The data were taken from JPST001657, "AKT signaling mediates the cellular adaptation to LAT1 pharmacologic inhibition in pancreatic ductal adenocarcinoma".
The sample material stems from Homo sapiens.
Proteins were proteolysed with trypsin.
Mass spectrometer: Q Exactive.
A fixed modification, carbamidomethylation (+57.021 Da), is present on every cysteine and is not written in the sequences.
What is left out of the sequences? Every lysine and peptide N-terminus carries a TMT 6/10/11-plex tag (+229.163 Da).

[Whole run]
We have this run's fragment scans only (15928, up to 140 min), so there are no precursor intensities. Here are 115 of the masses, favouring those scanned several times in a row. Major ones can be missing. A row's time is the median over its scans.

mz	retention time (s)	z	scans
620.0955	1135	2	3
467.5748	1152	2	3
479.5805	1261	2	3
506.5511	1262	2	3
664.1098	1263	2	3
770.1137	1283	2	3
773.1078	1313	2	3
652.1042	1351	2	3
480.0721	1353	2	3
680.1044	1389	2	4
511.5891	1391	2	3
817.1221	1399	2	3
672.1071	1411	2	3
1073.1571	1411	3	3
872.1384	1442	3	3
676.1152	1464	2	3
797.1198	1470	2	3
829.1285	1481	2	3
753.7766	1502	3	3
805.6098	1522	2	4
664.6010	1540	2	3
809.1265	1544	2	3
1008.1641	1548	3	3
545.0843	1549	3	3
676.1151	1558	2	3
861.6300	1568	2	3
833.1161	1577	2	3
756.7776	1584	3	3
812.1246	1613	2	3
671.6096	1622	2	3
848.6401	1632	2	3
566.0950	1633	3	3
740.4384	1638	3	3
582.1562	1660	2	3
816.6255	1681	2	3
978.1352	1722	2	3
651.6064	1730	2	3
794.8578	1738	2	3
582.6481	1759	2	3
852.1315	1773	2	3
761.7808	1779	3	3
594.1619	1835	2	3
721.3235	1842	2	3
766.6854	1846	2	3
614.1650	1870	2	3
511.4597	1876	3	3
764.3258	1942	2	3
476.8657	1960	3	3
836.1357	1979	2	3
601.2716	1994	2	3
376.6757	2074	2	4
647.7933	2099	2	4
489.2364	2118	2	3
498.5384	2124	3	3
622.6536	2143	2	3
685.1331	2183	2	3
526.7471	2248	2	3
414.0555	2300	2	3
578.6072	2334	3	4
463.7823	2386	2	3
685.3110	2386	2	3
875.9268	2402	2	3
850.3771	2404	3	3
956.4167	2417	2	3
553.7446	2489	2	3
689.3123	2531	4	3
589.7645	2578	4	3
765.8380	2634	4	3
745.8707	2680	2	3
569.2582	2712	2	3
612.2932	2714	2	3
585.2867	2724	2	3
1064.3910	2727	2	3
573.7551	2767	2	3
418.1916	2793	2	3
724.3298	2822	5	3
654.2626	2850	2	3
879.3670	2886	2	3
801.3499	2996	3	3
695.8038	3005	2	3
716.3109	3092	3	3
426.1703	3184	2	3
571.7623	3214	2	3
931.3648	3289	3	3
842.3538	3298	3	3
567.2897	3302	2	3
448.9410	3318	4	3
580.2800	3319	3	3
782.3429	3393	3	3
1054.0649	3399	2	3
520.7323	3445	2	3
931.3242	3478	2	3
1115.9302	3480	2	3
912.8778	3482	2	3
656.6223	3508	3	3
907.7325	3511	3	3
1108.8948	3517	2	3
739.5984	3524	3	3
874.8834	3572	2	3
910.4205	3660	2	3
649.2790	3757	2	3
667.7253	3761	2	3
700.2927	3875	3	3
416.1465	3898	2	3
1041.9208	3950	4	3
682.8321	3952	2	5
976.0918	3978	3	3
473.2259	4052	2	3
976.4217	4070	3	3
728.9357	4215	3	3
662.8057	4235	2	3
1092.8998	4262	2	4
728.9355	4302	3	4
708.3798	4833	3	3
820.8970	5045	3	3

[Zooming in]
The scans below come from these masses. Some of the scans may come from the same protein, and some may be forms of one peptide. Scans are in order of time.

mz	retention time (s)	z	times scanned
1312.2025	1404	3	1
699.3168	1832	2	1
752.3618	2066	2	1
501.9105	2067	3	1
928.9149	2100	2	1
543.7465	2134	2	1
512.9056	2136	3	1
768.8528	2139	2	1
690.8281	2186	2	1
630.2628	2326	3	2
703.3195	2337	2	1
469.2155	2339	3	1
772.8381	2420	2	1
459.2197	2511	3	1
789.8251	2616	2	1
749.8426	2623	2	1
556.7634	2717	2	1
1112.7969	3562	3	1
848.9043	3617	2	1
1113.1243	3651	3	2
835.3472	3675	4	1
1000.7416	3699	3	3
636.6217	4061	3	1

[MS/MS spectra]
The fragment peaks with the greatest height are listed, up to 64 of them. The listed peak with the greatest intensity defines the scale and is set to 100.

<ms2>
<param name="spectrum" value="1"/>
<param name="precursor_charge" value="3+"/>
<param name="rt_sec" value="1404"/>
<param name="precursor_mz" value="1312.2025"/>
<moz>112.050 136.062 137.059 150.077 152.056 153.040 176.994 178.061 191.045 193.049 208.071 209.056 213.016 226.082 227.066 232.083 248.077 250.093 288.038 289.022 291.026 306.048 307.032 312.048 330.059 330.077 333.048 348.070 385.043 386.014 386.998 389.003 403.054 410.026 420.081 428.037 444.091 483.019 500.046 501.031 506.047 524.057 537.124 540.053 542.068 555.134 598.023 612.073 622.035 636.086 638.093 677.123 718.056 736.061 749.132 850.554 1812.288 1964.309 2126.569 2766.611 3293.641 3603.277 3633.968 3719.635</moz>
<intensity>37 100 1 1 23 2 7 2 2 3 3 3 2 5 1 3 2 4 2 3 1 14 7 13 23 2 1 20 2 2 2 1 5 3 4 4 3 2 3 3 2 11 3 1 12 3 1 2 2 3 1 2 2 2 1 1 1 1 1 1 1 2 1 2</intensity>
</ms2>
Labelled peaks: none
Proposed sequence: not identified

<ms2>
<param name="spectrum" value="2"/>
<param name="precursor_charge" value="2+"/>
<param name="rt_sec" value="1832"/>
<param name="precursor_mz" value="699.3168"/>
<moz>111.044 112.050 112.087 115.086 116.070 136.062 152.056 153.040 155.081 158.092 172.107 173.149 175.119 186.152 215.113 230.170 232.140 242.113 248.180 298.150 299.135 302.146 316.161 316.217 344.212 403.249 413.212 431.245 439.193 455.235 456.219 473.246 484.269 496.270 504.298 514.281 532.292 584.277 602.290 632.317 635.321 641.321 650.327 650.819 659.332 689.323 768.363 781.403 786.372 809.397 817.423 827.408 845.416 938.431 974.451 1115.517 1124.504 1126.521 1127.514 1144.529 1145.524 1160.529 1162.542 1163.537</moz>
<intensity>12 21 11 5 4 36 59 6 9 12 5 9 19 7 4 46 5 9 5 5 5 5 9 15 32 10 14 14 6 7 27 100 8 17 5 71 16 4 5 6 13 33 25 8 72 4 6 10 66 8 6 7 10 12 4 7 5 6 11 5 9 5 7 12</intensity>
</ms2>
Labelled peaks: y1 +R at 175.12, y2 +G at 232.14, y5 +PGS at 473.25, y6 +E at 602.29, y7 +S at 689.32, y8 +P at 786.37, b1 +N at 344.21, b2 +S at 431.25, y1-17 at 158.09, y2-17 at 215.11, y3-17 at 302.15, y5-18 at 455.24, y5-17 at 456.22, y6-18 at 584.28, y8-18 at 768.36, b3-98 at 514.28, b6-98 at 827.41, a1 at 316.22, a2 at 403.25, precursor-98(2+) at 650.33, PG internal at 155.08, PGS internal at 242.11, PGSG internal at 299.14, imm(R-17) at 112.09, whole tag at 230.17
Proposed sequence: NST(+79.97)PSEPGSGR, 90%; else NSTPS(+79.97)EPGSGR, 5%
Positional isomers that this scan does not fully resolve.

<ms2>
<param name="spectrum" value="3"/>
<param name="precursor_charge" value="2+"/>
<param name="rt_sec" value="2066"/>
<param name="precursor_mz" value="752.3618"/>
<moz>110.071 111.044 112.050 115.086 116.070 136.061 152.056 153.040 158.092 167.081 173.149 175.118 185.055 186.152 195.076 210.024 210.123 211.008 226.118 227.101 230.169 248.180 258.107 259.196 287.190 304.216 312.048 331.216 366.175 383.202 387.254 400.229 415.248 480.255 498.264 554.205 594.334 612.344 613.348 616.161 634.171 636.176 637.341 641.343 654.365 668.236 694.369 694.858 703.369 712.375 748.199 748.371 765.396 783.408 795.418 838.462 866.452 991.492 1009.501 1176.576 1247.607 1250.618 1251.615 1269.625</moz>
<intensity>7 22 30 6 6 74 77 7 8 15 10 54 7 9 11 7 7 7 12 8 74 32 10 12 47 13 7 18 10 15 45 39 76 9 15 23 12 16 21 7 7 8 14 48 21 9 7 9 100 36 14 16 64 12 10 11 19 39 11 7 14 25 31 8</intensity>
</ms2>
Labelled peaks: y1 +R at 175.12, y3 +PQ at 400.23, b1 +G at 287.19, b2 +Q at 415.25, b4 +PE at 641.34, b6 +PG at 795.42, b7 +A at 866.45, y1-17 at 158.09, y3-17 at 383.20, y8-98 at 765.40, y10-98 at 991.49, a1 at 259.20, a2 at 387.25, a4 at 613.35, a7 at 838.46, precursor-98(2+) at 703.37, QP internal at 226.12, PE internal at 227.10, whole tag at 230.17
Proposed sequence: GQPEPGAAS(+79.97)PQR, 99%

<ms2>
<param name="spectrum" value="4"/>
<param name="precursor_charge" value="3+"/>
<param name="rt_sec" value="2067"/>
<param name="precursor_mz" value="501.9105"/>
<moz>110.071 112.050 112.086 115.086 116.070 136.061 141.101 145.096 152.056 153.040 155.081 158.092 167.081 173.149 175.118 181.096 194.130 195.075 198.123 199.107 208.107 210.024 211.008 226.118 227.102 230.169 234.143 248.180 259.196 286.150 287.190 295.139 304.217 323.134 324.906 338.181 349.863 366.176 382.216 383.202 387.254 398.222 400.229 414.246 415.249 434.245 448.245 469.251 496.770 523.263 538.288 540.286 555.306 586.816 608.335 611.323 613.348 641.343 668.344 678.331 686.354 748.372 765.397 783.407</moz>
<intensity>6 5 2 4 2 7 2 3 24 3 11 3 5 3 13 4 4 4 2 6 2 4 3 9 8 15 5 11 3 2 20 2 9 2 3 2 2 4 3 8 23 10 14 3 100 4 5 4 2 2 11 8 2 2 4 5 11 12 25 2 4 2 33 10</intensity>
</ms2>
The same neutral mass as scan 3, in a different charge state and at about the same time. The peaks in common include scan 3's b1, b2, b4, y1 and y3.
Labelled peaks: y1 +R at 175.12, y3 +PQ at 400.23, b1 +G at 287.19, b2 +Q at 415.25, b4 +PE at 641.34, y1-17 at 158.09, y2-17 at 286.15, y3-18 at 382.22, y3-17 at 383.20, y5-98 at 540.29, y6-98 at 611.32, y7-98 at 668.34, y8-98 at 765.40, b2-17 at 398.22, a1 at 259.20, a2 at 387.25, a4 at 613.35, precursor-98(3+) at 469.25, PG internal at 155.08, QP-28 internal at 198.12, PE-28 internal at 199.11, QP internal at 226.12, PE internal at 227.10, imm(R-17) at 112.09, whole tag at 230.17
Proposed sequence: GQPEPGAAS(+79.97)PQR, 99%

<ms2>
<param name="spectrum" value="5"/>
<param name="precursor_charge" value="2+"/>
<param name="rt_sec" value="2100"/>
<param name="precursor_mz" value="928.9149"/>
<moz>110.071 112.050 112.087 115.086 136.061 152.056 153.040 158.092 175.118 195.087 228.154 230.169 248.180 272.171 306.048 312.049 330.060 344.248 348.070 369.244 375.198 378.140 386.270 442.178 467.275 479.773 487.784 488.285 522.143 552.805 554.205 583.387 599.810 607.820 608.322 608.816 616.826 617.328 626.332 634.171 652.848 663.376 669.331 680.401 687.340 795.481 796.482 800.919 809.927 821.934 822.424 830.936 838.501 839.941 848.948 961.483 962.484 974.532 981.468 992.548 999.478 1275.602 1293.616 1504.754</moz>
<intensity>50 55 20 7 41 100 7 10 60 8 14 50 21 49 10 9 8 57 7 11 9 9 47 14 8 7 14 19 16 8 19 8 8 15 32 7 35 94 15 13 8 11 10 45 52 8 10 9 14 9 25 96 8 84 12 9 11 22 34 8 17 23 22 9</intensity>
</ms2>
Labelled peaks: y1 +R at 175.12, y3 +AE at 375.20, y6 +PSQ at 687.34, b1 +R at 386.27, y1-17 at 158.09, y6-18 at 669.33, y10-98 at 981.47, b4-98 at 680.40, a3 at 583.39, imm(R-17) at 112.09, whole tag at 230.17
Proposed sequence: RPQS(+79.97)PGAS(+79.97)PSQAER, 80%; else RPQS(+79.97)PGASPS(+79.97)QAER, 5%
Positional isomers that this scan does not fully resolve.

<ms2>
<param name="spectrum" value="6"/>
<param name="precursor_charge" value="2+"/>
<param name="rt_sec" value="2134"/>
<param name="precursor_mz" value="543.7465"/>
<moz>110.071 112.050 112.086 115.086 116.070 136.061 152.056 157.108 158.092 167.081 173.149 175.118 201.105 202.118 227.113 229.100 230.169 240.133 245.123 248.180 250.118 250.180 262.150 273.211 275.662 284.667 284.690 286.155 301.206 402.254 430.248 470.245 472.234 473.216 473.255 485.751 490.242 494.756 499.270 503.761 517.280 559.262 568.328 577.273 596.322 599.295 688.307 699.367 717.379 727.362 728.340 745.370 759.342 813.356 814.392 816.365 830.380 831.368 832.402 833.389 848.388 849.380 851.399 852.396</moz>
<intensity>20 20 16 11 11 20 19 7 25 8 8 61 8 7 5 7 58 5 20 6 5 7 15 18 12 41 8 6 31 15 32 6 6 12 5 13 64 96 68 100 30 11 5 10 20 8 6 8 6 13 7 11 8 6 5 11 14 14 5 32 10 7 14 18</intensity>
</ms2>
Labelled peaks: y1 +R at 175.12, y2 +S at 262.15, y4 +PM at 490.24, b1 +A at 301.21, b2 +E at 430.25, y1-18 at 157.11, y1-17 at 158.09, y2-17 at 245.12, y4-18 at 472.23, y4-17 at 473.22, y5-98 at 559.26, y6-98 at 688.31, b3-98 at 499.27, b4-98 at 596.32, b5-98 at 727.36, b6-98 at 814.39, a1 at 273.21, a2 at 402.25, precursor-98(2+) at 494.76, PM-28 internal at 201.11, PM internal at 229.10, imm(R-17) at 112.09, whole tag at 230.17
Proposed sequence: AES(+79.97)PMSR, 98%

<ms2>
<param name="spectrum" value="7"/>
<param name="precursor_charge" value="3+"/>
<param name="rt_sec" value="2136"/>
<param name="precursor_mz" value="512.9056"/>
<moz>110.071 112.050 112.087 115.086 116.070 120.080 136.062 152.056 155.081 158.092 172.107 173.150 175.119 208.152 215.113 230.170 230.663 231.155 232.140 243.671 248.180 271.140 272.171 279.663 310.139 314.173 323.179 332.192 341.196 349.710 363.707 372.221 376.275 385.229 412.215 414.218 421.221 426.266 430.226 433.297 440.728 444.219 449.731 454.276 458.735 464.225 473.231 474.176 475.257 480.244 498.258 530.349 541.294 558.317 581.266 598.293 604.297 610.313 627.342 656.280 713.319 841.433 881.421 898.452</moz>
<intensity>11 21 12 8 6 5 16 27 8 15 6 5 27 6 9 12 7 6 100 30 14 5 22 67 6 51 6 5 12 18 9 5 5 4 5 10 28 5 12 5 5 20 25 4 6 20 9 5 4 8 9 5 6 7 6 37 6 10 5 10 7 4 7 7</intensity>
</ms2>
Labelled peaks: y1 +R at 175.12, y2 +G at 232.14, y4 +PD at 444.22, y5(2+) +P at 271.14, y6 +G at 598.29, y7 +D at 713.32, b3 +RGD at 558.32, b3(2+) at 279.66, y1-17 at 158.09, y2-17 at 215.11, y6-17 at 581.27, b2-17 at 426.27, b3-17 at 541.29, b4-98 at 627.34, b4-98(2+) at 314.17, b5-98(2+) at 363.71, b6-98 at 841.43, b6-98(2+) at 421.22, b7-98 at 898.45, b7-98(2+) at 449.73, b8-98(2+) at 498.26, b10-98(2+) at 604.30, precursor-98(3+) at 480.24, GP internal at 155.08, PPD internal at 310.14, imm(R-17) at 112.09, whole tag at 230.17
Proposed sequence: RGDS(+79.97)VDGPPDGR, 99%

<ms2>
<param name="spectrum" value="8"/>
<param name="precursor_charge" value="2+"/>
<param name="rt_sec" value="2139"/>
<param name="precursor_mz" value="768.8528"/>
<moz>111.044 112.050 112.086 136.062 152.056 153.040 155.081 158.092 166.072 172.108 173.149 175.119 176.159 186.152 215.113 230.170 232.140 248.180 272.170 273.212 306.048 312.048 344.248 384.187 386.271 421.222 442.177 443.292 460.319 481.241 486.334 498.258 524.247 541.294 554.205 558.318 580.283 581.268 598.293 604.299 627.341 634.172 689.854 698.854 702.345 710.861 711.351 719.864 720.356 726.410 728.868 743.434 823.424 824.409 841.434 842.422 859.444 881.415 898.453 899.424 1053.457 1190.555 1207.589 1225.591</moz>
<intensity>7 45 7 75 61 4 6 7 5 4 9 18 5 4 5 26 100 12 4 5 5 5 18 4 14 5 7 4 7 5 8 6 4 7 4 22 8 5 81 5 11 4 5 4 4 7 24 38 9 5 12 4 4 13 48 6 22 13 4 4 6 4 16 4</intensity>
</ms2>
Same neutral mass as scan 7, at another charge and at about the same time. Recurring here: scan 7's b3, y1, y2 and y6.
Labelled peaks: y1 +R at 175.12, y2 +G at 232.14, y6 at 598.29, b1 +R at 386.27, b2 +G at 443.29, b3 +D at 558.32, y1-17 at 158.09, y2-17 at 215.11, y5-17 at 524.25, y6-18 at 580.28, y6-17 at 581.27, y9-98 at 881.42, y11-98 at 1053.46, b3-17 at 541.29, b4-98 at 627.34, b5-98 at 726.41, b6-98 at 841.43, b6-98(2+) at 421.22, b7-98 at 898.45, b8-98(2+) at 498.26, b10-98 at 1207.59, b10-98(2+) at 604.30, precursor-98(2+) at 719.86, GP internal at 155.08, imm(R-17) at 112.09, whole tag at 230.17
Proposed sequence: RGDS(+79.97)VDGPPDGR, 99%

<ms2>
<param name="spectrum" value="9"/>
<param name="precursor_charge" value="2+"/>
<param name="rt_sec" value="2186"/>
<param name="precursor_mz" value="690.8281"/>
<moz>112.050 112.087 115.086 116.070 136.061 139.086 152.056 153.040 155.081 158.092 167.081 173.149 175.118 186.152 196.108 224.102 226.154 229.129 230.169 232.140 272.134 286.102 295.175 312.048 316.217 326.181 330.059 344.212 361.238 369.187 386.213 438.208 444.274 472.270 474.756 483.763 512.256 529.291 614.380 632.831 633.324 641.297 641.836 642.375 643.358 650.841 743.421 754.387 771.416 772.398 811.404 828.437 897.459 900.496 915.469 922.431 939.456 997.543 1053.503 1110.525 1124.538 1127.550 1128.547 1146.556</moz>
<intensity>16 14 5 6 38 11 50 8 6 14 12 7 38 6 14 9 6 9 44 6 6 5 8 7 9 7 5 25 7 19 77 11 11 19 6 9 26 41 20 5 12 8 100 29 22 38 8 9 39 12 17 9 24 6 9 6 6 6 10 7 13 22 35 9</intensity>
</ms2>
Labelled peaks: y1 +R at 175.12, y2 +G at 232.14, y4 +PG at 386.21, b1 +N at 344.21, b2 +Q at 472.27, b3 +G at 529.29, b4 +I at 642.38, b5 +E at 771.42, b6 +G at 828.44, y1-17 at 158.09, y3-17 at 272.13, y4-17 at 369.19, y6-98 at 512.26, y7-98 at 641.30, y10-98 at 939.46, b5-17 at 754.39, b6-17 at 811.40, b7-98 at 897.46, a1 at 316.22, a2 at 444.27, a4 at 614.38, a5 at 743.42, precursor-98(2+) at 641.84, PG internal at 155.08, imm(R-17) at 112.09, whole tag at 230.17
Proposed sequence: NQGIEGS(+79.97)PGGR, 99%

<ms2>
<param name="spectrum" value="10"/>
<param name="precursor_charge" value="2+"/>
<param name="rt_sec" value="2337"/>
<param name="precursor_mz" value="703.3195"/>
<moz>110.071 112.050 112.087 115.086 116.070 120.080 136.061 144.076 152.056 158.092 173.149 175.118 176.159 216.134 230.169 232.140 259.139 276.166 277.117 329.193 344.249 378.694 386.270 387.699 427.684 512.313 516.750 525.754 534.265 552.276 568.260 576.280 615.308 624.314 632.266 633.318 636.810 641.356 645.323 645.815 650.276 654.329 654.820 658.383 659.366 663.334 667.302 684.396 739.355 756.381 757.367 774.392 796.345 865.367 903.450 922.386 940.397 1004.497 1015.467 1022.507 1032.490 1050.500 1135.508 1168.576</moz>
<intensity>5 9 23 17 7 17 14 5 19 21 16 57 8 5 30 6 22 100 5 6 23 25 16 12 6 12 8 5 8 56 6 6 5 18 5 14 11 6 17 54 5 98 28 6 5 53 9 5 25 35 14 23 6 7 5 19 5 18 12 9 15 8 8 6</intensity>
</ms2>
Labelled peaks: y1 +R at 175.12, y2 +T at 276.17, y4 +FE at 552.28, y5 +D at 667.30, y6 +E at 796.35, b1 +R at 386.27, b5(2+) at 427.68, y1-17 at 158.09, y2-17 at 259.14, y4-18 at 534.27, y5-17 at 650.28, y7-98 at 865.37, y8-98 at 922.39, b3-98 at 512.31, b4-98 at 641.36, b5-98 at 756.38, b5-98(2+) at 378.69, b6-98 at 903.45, b7-98 at 1032.49, b7-98(2+) at 516.75, precursor-98(2+) at 654.33, FE internal at 277.12, imm(R-17) at 112.09, imm(F) at 120.08, whole tag at 230.17
Proposed sequence: RGS(+79.97)EDFETR, 99%

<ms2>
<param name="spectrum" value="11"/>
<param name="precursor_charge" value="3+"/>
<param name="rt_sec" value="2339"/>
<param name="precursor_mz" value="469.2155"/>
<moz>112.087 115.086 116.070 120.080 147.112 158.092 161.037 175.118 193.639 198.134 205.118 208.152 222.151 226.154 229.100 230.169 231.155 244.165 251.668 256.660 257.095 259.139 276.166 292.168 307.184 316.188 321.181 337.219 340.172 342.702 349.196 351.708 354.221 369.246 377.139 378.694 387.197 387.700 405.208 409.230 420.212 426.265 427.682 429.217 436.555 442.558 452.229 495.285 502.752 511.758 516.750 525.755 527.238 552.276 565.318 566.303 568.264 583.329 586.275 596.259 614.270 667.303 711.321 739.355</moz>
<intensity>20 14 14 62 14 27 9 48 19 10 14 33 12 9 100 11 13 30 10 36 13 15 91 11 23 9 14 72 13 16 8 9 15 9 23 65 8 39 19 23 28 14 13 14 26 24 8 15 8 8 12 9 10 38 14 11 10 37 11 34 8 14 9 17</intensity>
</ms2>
The same neutral mass as scan 10, at another charge and at about the same time. Recurring here: that scan's b5(2+), y1, y2, y4 and y5.
Labelled peaks: y1 +R at 175.12, y2 +T at 276.17, y3 +E at 405.21, y4 +F at 552.28, y5 +D at 667.30, b1(2+) +R at 193.64, b2(2+) +G at 222.15, b5(2+) +S(+79.97)ED at 427.68, y1-17 at 158.09, y2-17 at 259.14, y3-18 at 387.20, b2-17 at 426.27, b3-98(2+) at 256.66, b4-98(2+) at 321.18, b5-98(2+) at 378.69, b6-98(2+) at 452.23, b7-98(2+) at 516.75, precursor-98(3+) at 436.56, imm(R-17) at 112.09, imm(F) at 120.08, whole tag at 230.17
Proposed sequence: RGS(+79.97)EDFETR, 99%

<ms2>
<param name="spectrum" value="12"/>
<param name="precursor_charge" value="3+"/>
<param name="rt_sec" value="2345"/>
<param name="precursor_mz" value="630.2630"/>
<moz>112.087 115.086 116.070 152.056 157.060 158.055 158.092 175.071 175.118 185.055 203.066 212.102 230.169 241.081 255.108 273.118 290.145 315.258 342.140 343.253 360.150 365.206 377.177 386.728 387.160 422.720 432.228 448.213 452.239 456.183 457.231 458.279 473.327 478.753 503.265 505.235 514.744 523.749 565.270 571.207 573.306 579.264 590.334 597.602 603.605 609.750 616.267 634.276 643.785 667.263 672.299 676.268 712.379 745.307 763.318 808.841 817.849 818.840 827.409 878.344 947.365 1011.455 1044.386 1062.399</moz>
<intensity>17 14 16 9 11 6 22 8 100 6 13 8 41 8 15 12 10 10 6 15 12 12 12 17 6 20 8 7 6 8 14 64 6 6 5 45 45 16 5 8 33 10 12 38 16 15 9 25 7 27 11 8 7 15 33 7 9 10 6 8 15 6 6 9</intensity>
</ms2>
Labelled peaks: y1 +R at 175.12, y2 +D at 290.15, y3 +S at 377.18, y4 +A at 448.21, y5 +G at 505.24, y6 +E at 634.28, y7 +E at 763.32, y8 +D at 878.34, b1 +I at 343.25, b2 +D at 458.28, b3 +D at 573.31, b4(2+) +R at 365.21, b5(2+) +D at 422.72, y1-17 at 158.09, y2-17 at 273.12, y3-17 at 360.15, y6-18 at 616.27, y7-18 at 745.31, y9-98 at 947.37, y10-98 at 1062.40, y11-98(2+) at 609.75, y12-98(2+) at 667.26, b4-17 at 712.38, b5-17 at 827.41, b6-98(2+) at 457.23, b7-98(2+) at 514.74, b8-98(2+) at 579.26, b9-98(2+) at 643.79, b10-98(2+) at 672.30, b13-98(2+) at 808.84, a1 at 315.26, precursor-98(3+) at 597.60, SD-28 internal at 175.07, SD-18 internal at 185.06, SD internal at 203.07, DDR internal at 387.16, imm(R-17) at 112.09, whole tag at 230.17
Proposed sequence: IDDRDS(+79.97)DEEGASDR, 99%

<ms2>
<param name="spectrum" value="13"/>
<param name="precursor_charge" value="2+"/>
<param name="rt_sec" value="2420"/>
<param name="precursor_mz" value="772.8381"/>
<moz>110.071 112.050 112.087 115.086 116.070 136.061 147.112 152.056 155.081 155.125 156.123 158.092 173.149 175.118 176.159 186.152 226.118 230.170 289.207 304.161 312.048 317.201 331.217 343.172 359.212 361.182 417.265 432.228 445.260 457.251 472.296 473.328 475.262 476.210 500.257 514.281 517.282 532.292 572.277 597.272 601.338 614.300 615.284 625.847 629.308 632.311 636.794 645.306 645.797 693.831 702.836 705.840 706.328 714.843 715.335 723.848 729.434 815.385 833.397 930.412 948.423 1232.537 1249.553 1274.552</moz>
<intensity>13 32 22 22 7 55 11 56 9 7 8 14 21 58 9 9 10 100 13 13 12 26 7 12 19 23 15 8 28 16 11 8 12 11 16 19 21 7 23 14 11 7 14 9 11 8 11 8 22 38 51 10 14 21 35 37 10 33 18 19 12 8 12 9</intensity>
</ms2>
Labelled peaks: y1 +R at 175.12, y2 +E at 304.16, y3 +G at 361.18, y4 +R at 517.28, y5 +D at 632.31, b1 +S at 317.20, b2 +Q at 445.26, y1-17 at 158.09, y3-18 at 343.17, y4-17 at 500.26, y5-18 at 614.30, y5-17 at 615.28, b3-98 at 514.28, b5-98 at 815.39, b6-98 at 930.41, b8-98(2+) at 572.28, b9-98(2+) at 636.79, a1 at 289.21, a2 at 417.27, precursor-98(2+) at 723.85, imm(R-17) at 112.09, whole tag at 230.17
Proposed sequence: SQS(+79.97)WDDRGER, 99%

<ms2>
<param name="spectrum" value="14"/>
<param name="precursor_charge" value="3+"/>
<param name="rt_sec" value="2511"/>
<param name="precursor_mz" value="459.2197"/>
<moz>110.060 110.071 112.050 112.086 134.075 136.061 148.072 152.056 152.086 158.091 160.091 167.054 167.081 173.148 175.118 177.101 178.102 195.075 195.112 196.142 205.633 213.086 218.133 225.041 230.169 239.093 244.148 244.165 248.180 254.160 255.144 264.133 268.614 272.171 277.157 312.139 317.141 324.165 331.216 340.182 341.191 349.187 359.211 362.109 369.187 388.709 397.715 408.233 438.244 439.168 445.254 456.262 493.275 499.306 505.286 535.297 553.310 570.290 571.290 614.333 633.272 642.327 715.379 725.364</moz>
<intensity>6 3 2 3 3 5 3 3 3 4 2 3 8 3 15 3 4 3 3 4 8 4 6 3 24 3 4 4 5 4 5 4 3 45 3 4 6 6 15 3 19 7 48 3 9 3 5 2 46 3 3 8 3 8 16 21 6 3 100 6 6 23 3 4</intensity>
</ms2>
Labelled peaks: y1 +R at 175.12, y2 +P at 272.17, y3 +S(+79.97) at 439.17, y4(2+) +P at 268.61, y5 +P at 633.27, y5(2+) at 317.14, b1 +E at 359.21, b2 +P at 456.26, b3 +D at 571.29, b4 +A at 642.33, y1-17 at 158.09, y2-18 at 254.16, y2-17 at 255.14, y3-98 at 341.19, y4-98 at 438.24, y5-98 at 535.30, b5-18 at 725.36, a1 at 331.22, a4 at 614.33, PP internal at 195.11, PD internal at 213.09, PPS(+79.97) internal at 362.11, imm(R-17) at 112.09, whole tag at 230.17
Proposed sequence: EPDATPPS(+79.97)PR, 99%

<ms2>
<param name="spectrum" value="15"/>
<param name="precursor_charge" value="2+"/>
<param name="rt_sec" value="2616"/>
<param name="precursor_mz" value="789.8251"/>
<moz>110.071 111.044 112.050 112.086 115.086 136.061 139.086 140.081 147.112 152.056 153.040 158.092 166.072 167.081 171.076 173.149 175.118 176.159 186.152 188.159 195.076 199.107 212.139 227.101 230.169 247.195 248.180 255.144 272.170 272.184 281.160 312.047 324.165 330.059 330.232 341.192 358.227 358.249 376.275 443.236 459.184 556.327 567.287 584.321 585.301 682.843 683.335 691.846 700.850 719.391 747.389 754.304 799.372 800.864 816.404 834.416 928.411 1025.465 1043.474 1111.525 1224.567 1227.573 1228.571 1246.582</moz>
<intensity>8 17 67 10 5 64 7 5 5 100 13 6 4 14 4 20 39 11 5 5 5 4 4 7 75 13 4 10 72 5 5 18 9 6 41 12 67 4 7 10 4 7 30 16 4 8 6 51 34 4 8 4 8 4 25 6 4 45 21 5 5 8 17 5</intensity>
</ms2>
Labelled peaks: y1 +R at 175.12, y2 +P at 272.17, b1 +Q at 358.23, b3 +PE at 584.32, b4 +Y at 747.39, y1-17 at 158.09, y2-17 at 255.14, y3-98 at 341.19, b5-98 at 816.40, a1 at 330.23, a3 at 556.33, a4 at 719.39, imm(R-17) at 112.09, whole tag at 230.17
Proposed sequence: QPEYS(+79.97)PES(+79.97)PR, 99%

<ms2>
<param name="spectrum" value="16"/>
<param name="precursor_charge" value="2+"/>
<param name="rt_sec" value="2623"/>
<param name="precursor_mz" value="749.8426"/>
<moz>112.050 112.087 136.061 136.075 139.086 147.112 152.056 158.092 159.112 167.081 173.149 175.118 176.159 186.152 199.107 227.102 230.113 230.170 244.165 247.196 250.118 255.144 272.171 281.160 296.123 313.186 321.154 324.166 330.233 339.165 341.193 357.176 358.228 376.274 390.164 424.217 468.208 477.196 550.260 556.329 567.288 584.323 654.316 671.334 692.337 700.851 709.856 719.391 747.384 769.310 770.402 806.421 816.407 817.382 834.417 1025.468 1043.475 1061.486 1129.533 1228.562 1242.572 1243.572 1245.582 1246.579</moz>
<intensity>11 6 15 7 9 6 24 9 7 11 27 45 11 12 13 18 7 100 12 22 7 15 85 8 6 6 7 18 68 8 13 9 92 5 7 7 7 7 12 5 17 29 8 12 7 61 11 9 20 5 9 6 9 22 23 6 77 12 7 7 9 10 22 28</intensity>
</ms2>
Compared with scan 15, the neutral mass is about 79.97 Da lighter. Recurring here: scan 15's b1, b3, b4, y1 and y2.
Labelled peaks: y1 +R at 175.12, y2 +P at 272.17, b1 +Q at 358.23, b3 +PE at 584.32, b4 +Y at 747.38, b5 +S at 834.42, y1-17 at 158.09, y2-17 at 255.14, y3-98 at 341.19, y6-98 at 654.32, b5-18 at 816.41, b8-98 at 1129.53, a1 at 330.23, a3 at 556.33, a4 at 719.39, a5 at 806.42, precursor-98(2+) at 700.85, PE-28 internal at 199.11, PE internal at 227.10, PEY internal at 390.16, PEYS internal at 477.20, imm(R-17) at 112.09, imm(Y) at 136.08, whole tag at 230.17
Proposed sequence: QPEYSPES(+79.97)PR, 99%

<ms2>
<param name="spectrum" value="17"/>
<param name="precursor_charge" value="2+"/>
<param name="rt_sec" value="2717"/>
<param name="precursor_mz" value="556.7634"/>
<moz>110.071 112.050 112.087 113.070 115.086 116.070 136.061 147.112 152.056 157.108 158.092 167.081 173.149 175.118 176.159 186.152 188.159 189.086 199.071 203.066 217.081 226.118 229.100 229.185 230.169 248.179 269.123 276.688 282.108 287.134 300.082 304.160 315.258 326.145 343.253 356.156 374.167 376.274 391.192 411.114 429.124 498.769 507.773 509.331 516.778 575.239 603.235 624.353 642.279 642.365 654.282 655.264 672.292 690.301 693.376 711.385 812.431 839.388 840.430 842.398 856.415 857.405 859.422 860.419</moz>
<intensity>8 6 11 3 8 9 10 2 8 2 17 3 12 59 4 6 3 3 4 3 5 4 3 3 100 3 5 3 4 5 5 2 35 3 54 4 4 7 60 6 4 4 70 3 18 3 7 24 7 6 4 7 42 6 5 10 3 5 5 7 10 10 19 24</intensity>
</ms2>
Labelled peaks: y1 +R at 175.12, y2 +E at 304.16, y3 +S at 391.19, b1 +L at 343.25, y1-18 at 157.11, y1-17 at 158.09, y2-17 at 287.13, y3-17 at 374.17, y5-98 at 575.24, y6-98 at 672.29, b3-98 at 509.33, b4-98 at 624.35, b5-98 at 711.39, b6-98 at 840.43, a1 at 315.26, precursor-98(2+) at 507.77, SE-28 internal at 189.09, SE-18 internal at 199.07, DS internal at 203.07, SE internal at 217.08, imm(R-17) at 112.09, whole tag at 230.17
Proposed sequence: LPS(+79.97)DSER, 99%

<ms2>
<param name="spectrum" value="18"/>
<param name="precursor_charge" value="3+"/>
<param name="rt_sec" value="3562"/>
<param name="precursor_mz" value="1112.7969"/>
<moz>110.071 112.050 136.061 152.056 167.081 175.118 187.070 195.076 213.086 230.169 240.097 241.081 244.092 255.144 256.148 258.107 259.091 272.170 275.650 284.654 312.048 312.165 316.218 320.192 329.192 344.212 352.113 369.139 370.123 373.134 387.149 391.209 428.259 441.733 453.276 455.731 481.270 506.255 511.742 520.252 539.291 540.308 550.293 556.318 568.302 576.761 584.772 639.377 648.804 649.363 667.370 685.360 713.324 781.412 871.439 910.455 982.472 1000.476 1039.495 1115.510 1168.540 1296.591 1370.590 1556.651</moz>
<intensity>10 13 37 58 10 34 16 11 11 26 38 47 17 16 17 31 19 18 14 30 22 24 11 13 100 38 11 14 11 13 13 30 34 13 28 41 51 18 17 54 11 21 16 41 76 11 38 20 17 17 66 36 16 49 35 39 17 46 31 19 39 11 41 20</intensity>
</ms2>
Labelled peaks: y1 +R at 175.12, y2 +P at 272.17, y3 +G at 329.19, y4 +V at 428.26, y5 +Q at 556.32, y6 +E at 685.36, y7 +W at 871.44, y8 +E at 1000.48, y9 +D at 1115.51, b1 +N at 344.21, b2 +H at 481.27, b3 +S at 568.30, b3(2+) at 284.65, b4 +V at 667.37, b5 +N at 781.41, b5(2+) at 391.21, b6 +E at 910.46, b6(2+) at 455.73, b7 +E at 1039.50, b7(2+) at 520.25, b8 +E at 1168.54, b8(2+) at 584.77, b9 +Q at 1296.59, b9(2+) at 648.80, b10(2+) +E at 713.32, y2-17 at 255.14, y3-17 at 312.17, y5-17 at 539.29, y8-18 at 982.47, y12-98 at 1370.59, y14-98 at 1556.65, b3-18 at 550.29, b3-18(2+) at 275.65, b4-18 at 649.36, b7-17(2+) at 511.74, a1 at 316.22, a2 at 453.28, a3 at 540.31, a4 at 639.38, GE internal at 187.07, EQ-18 internal at 240.10, EE-18 internal at 241.08, NE internal at 244.09, EQ internal at 258.11, EE internal at 259.09, EEQ-18 internal at 369.14, NEE internal at 373.13, EEQ internal at 387.15, imm(H) at 110.07, whole tag at 230.17
Proposed sequence: NHSVNEEEQEEQGEGS(+79.97)EDEWEQVGPR, 99%

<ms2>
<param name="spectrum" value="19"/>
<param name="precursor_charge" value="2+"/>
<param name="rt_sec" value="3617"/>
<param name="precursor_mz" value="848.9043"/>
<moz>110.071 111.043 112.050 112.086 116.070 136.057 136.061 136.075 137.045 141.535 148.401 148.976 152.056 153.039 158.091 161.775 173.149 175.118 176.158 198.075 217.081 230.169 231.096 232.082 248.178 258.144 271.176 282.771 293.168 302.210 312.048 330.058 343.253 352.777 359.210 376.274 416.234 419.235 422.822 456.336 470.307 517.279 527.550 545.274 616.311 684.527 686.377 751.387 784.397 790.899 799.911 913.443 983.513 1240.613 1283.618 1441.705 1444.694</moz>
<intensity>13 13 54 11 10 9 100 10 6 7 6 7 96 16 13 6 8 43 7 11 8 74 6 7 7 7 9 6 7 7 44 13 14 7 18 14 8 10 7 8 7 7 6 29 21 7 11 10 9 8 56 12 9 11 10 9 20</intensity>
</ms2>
Labelled peaks: y1 +R at 175.12, b1 +E at 359.21, b2 +G at 416.23, b3 +E at 545.27, b4 +A at 616.31, b6 +PA at 784.40, b7 +E at 913.44, y1-17 at 158.09, y2-17 at 271.18, y4-98 at 470.31, y6-98 at 686.38, y9-98 at 983.51, y12-98 at 1240.61, a3 at 517.28, precursor-98(2+) at 799.91, imm(R-17) at 112.09, whole tag at 230.17
Proposed sequence: EGEAPAESES(+79.97)LLR, 90%; else EGEAPAES(+79.97)ESLLR, 10%
Positional isomers that this scan does not fully resolve.

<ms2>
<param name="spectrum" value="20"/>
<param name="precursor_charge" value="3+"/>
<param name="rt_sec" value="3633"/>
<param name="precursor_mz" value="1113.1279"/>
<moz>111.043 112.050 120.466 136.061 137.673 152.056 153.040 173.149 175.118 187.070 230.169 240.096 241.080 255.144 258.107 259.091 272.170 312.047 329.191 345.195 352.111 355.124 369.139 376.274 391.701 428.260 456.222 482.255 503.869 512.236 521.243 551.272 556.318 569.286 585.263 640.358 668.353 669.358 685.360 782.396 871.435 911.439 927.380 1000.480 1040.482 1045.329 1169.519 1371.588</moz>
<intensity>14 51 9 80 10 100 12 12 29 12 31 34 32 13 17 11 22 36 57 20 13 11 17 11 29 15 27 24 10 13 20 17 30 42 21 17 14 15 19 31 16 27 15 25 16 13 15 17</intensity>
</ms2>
Against scan 18, the neutral mass is about 0.99 Da heavier. Shared peaks include that scan's y1, y2, y3, y4, y5, y6, y7 and y8. Moved by the same mass: that scan's b1 to 345.20, b2 to 482.26.
Labelled peaks: y1 +R at 175.12, y2 +P at 272.17, y3 +G at 329.19, y4 +V at 428.26, y5 +Q at 556.32, y6 +E at 685.36, y7 +W at 871.44, y8 +E at 1000.48, b1 +N(+0.98) at 345.20, b2 +H at 482.26, y2-17 at 255.14, b3-98 at 551.27, whole tag at 230.17
Proposed sequence: N(+0.98)HS(+79.97)VNEEEQEEQGEGSEDEWEQVGPR, 90%

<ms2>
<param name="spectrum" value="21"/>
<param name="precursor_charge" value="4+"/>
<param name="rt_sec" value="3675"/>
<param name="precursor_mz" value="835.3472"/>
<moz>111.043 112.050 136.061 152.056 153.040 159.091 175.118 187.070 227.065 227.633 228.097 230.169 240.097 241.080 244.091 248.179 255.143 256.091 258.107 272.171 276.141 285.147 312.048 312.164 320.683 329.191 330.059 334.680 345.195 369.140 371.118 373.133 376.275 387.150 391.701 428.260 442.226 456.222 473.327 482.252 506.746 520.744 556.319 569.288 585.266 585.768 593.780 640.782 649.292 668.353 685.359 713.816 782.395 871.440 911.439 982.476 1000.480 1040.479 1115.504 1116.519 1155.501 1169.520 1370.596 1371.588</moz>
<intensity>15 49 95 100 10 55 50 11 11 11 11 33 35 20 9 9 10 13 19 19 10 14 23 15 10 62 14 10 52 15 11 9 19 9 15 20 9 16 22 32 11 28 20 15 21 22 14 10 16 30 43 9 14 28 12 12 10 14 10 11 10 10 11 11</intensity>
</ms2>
Labelled peaks: y1 +R at 175.12, y2 +P at 272.17, y3 +G at 329.19, y4 +V at 428.26, y5 +Q at 556.32, y6 +E at 685.36, y7 +W at 871.44, y8 +E at 1000.48, y9 +D at 1115.50, b1 +N(+0.98) at 345.20, b2 +H at 482.25, y2-17 at 255.14, y3-17 at 312.16, y8-18 at 982.48, y12-18 at 1370.60, y12-17 at 1371.59, b3-98(2+) at 276.14, GEG internal at 244.09, EEQ-18 internal at 369.14, NEE internal at 373.13, EEQ internal at 387.15, imm(W) at 159.09, whole tag at 230.17
Proposed sequence: N(+0.98)HS(+79.97)VNEEEQEEQGEGSEDEWEQVGPR isolated at M+1, 90%

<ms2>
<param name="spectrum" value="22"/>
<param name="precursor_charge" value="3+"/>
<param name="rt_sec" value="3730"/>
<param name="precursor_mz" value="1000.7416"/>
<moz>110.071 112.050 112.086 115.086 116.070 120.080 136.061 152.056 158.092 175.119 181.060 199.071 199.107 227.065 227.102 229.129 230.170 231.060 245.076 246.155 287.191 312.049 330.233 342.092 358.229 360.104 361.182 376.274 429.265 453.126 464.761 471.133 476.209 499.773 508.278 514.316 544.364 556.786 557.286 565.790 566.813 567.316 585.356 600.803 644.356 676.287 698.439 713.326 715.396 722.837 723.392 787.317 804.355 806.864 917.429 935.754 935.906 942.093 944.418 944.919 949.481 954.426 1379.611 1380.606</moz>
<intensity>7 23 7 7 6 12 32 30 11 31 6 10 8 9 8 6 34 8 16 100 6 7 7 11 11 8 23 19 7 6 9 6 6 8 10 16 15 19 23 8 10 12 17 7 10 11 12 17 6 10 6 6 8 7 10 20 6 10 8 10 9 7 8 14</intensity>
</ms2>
Labelled peaks: y1 +R at 175.12, y2 +A at 246.16, y3 +D at 361.18, y4 +D at 476.21, y6 +AE at 676.29, y8 +IQ at 917.43, y12 at 1379.61, b1 +G at 287.19, b2 +A at 358.23, b3 +A at 429.27, b5 +SQ at 644.36, b6 +A at 715.40, b8(2+) +RG at 464.76, y1-17 at 158.09, y2-17 at 229.13, y7-17 at 787.32, b10-98(2+) at 556.79, a2 at 330.23, EDD-18 internal at 342.09, EDD internal at 360.10, imm(R-17) at 112.09, imm(F) at 120.08, whole tag at 230.17, b10-98(2+) M+1 at 557.29
Proposed sequence: GAASQARGS(+79.97)DS(+79.97)EDGEFEIQAEDDAR, 99%

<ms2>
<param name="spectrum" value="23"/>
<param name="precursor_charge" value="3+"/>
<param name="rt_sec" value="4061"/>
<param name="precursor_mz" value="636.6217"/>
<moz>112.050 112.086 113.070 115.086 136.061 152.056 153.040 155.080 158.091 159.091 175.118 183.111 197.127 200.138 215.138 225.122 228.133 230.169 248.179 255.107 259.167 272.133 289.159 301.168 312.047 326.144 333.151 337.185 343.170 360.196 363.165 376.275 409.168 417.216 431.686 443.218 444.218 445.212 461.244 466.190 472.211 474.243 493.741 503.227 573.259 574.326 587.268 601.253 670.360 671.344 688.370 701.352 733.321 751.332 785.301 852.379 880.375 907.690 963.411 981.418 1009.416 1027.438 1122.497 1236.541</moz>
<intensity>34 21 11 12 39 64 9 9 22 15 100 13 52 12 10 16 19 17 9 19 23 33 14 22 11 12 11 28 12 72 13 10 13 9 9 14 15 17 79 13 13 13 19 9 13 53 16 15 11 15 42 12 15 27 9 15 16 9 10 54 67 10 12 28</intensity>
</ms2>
Labelled peaks: none
Proposed sequence: unknown

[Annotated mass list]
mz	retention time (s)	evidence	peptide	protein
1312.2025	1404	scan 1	unlabelled	-
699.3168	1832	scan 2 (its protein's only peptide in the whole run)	NST(+79.97)PSEPGSGR (site uncertain)	HDGF (rests on one peptide)
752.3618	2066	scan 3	GQPEPGAAS(+79.97)PQR	CCDC86
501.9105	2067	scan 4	GQPEPGAAS(+79.97)PQR	CCDC86
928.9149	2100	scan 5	RPQS(+79.97)PGAS(+79.97)PSQAER (site uncertain)	SPEN
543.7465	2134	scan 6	AES(+79.97)PMSR	CCDC9B
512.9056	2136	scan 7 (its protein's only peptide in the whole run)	RGDS(+79.97)VDGPPDGR	CBARP (rests on one peptide)
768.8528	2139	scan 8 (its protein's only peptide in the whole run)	RGDS(+79.97)VDGPPDGR	CBARP (rests on one peptide)
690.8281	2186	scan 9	NQGIEGS(+79.97)PGGR	CCDC9B
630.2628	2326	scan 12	IDDRDS(+79.97)DEEGASDR	DDX54
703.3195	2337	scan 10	RGS(+79.97)EDFETR	BCLAF3
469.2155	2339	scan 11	RGS(+79.97)EDFETR	BCLAF3
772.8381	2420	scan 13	SQS(+79.97)WDDRGER	GIGYF1
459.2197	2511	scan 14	EPDATPPS(+79.97)PR	ERCC5
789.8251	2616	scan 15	QPEYS(+79.97)PES(+79.97)PR	CCDC86
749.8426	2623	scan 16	QPEYSPES(+79.97)PR	CCDC86
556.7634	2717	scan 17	LPS(+79.97)DSER	SPEN
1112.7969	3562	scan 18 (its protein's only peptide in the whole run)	NHSVNEEEQEEQGEGS(+79.97)EDEWEQVGPR	USP10 (rests on one peptide)
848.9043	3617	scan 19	EGEAPAESES(+79.97)LLR (site uncertain)	ERCC5
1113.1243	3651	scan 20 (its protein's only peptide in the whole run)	N(+0.98)HS(+79.97)VNEEEQEEQGEGSEDEWEQVGPR	USP10 (rests on one peptide)
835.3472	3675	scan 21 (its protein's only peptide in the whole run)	N(+0.98)HS(+79.97)VNEEEQEEQGEGSEDEWEQVGPR isolated at M+1	USP10 (rests on one peptide)
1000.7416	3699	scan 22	GAASQARGS(+79.97)DS(+79.97)EDGEFEIQAEDDAR	DDX54
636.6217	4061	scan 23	unlabelled	-

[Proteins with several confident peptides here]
- Scans 3, 4, 15 and 16: 2 peptides of Coiled-coil domain-containing protein 86 (CCDC86, Q9H6F5). These scans cover residues 83-94 and 106-115 of its 360 residues.
- Scans 5 and 17: 2 peptides of Msx2-interacting protein (SPEN, Q96T58). These scans cover residues 733-753 of its 3664 residues.
- Scans 6 and 9: 2 peptides of Coiled-coil domain-containing protein 9B (CCDC9B, Q6ZUT6). These scans cover residues 53-59 and 187-197 of its 534 residues.
- Scans 12 and 22: 2 peptides of ATP-dependent RNA helicase DDX54 (DDX54, Q8TDD1). These scans cover residues 31-55 and 777-790 of its 881 residues.
- Scans 14 and 19: 2 peptides of DNA excision repair protein ERCC-5 (ERCC5, P28715). These scans cover residues 334-343 and 690-702 of its 1186 residues.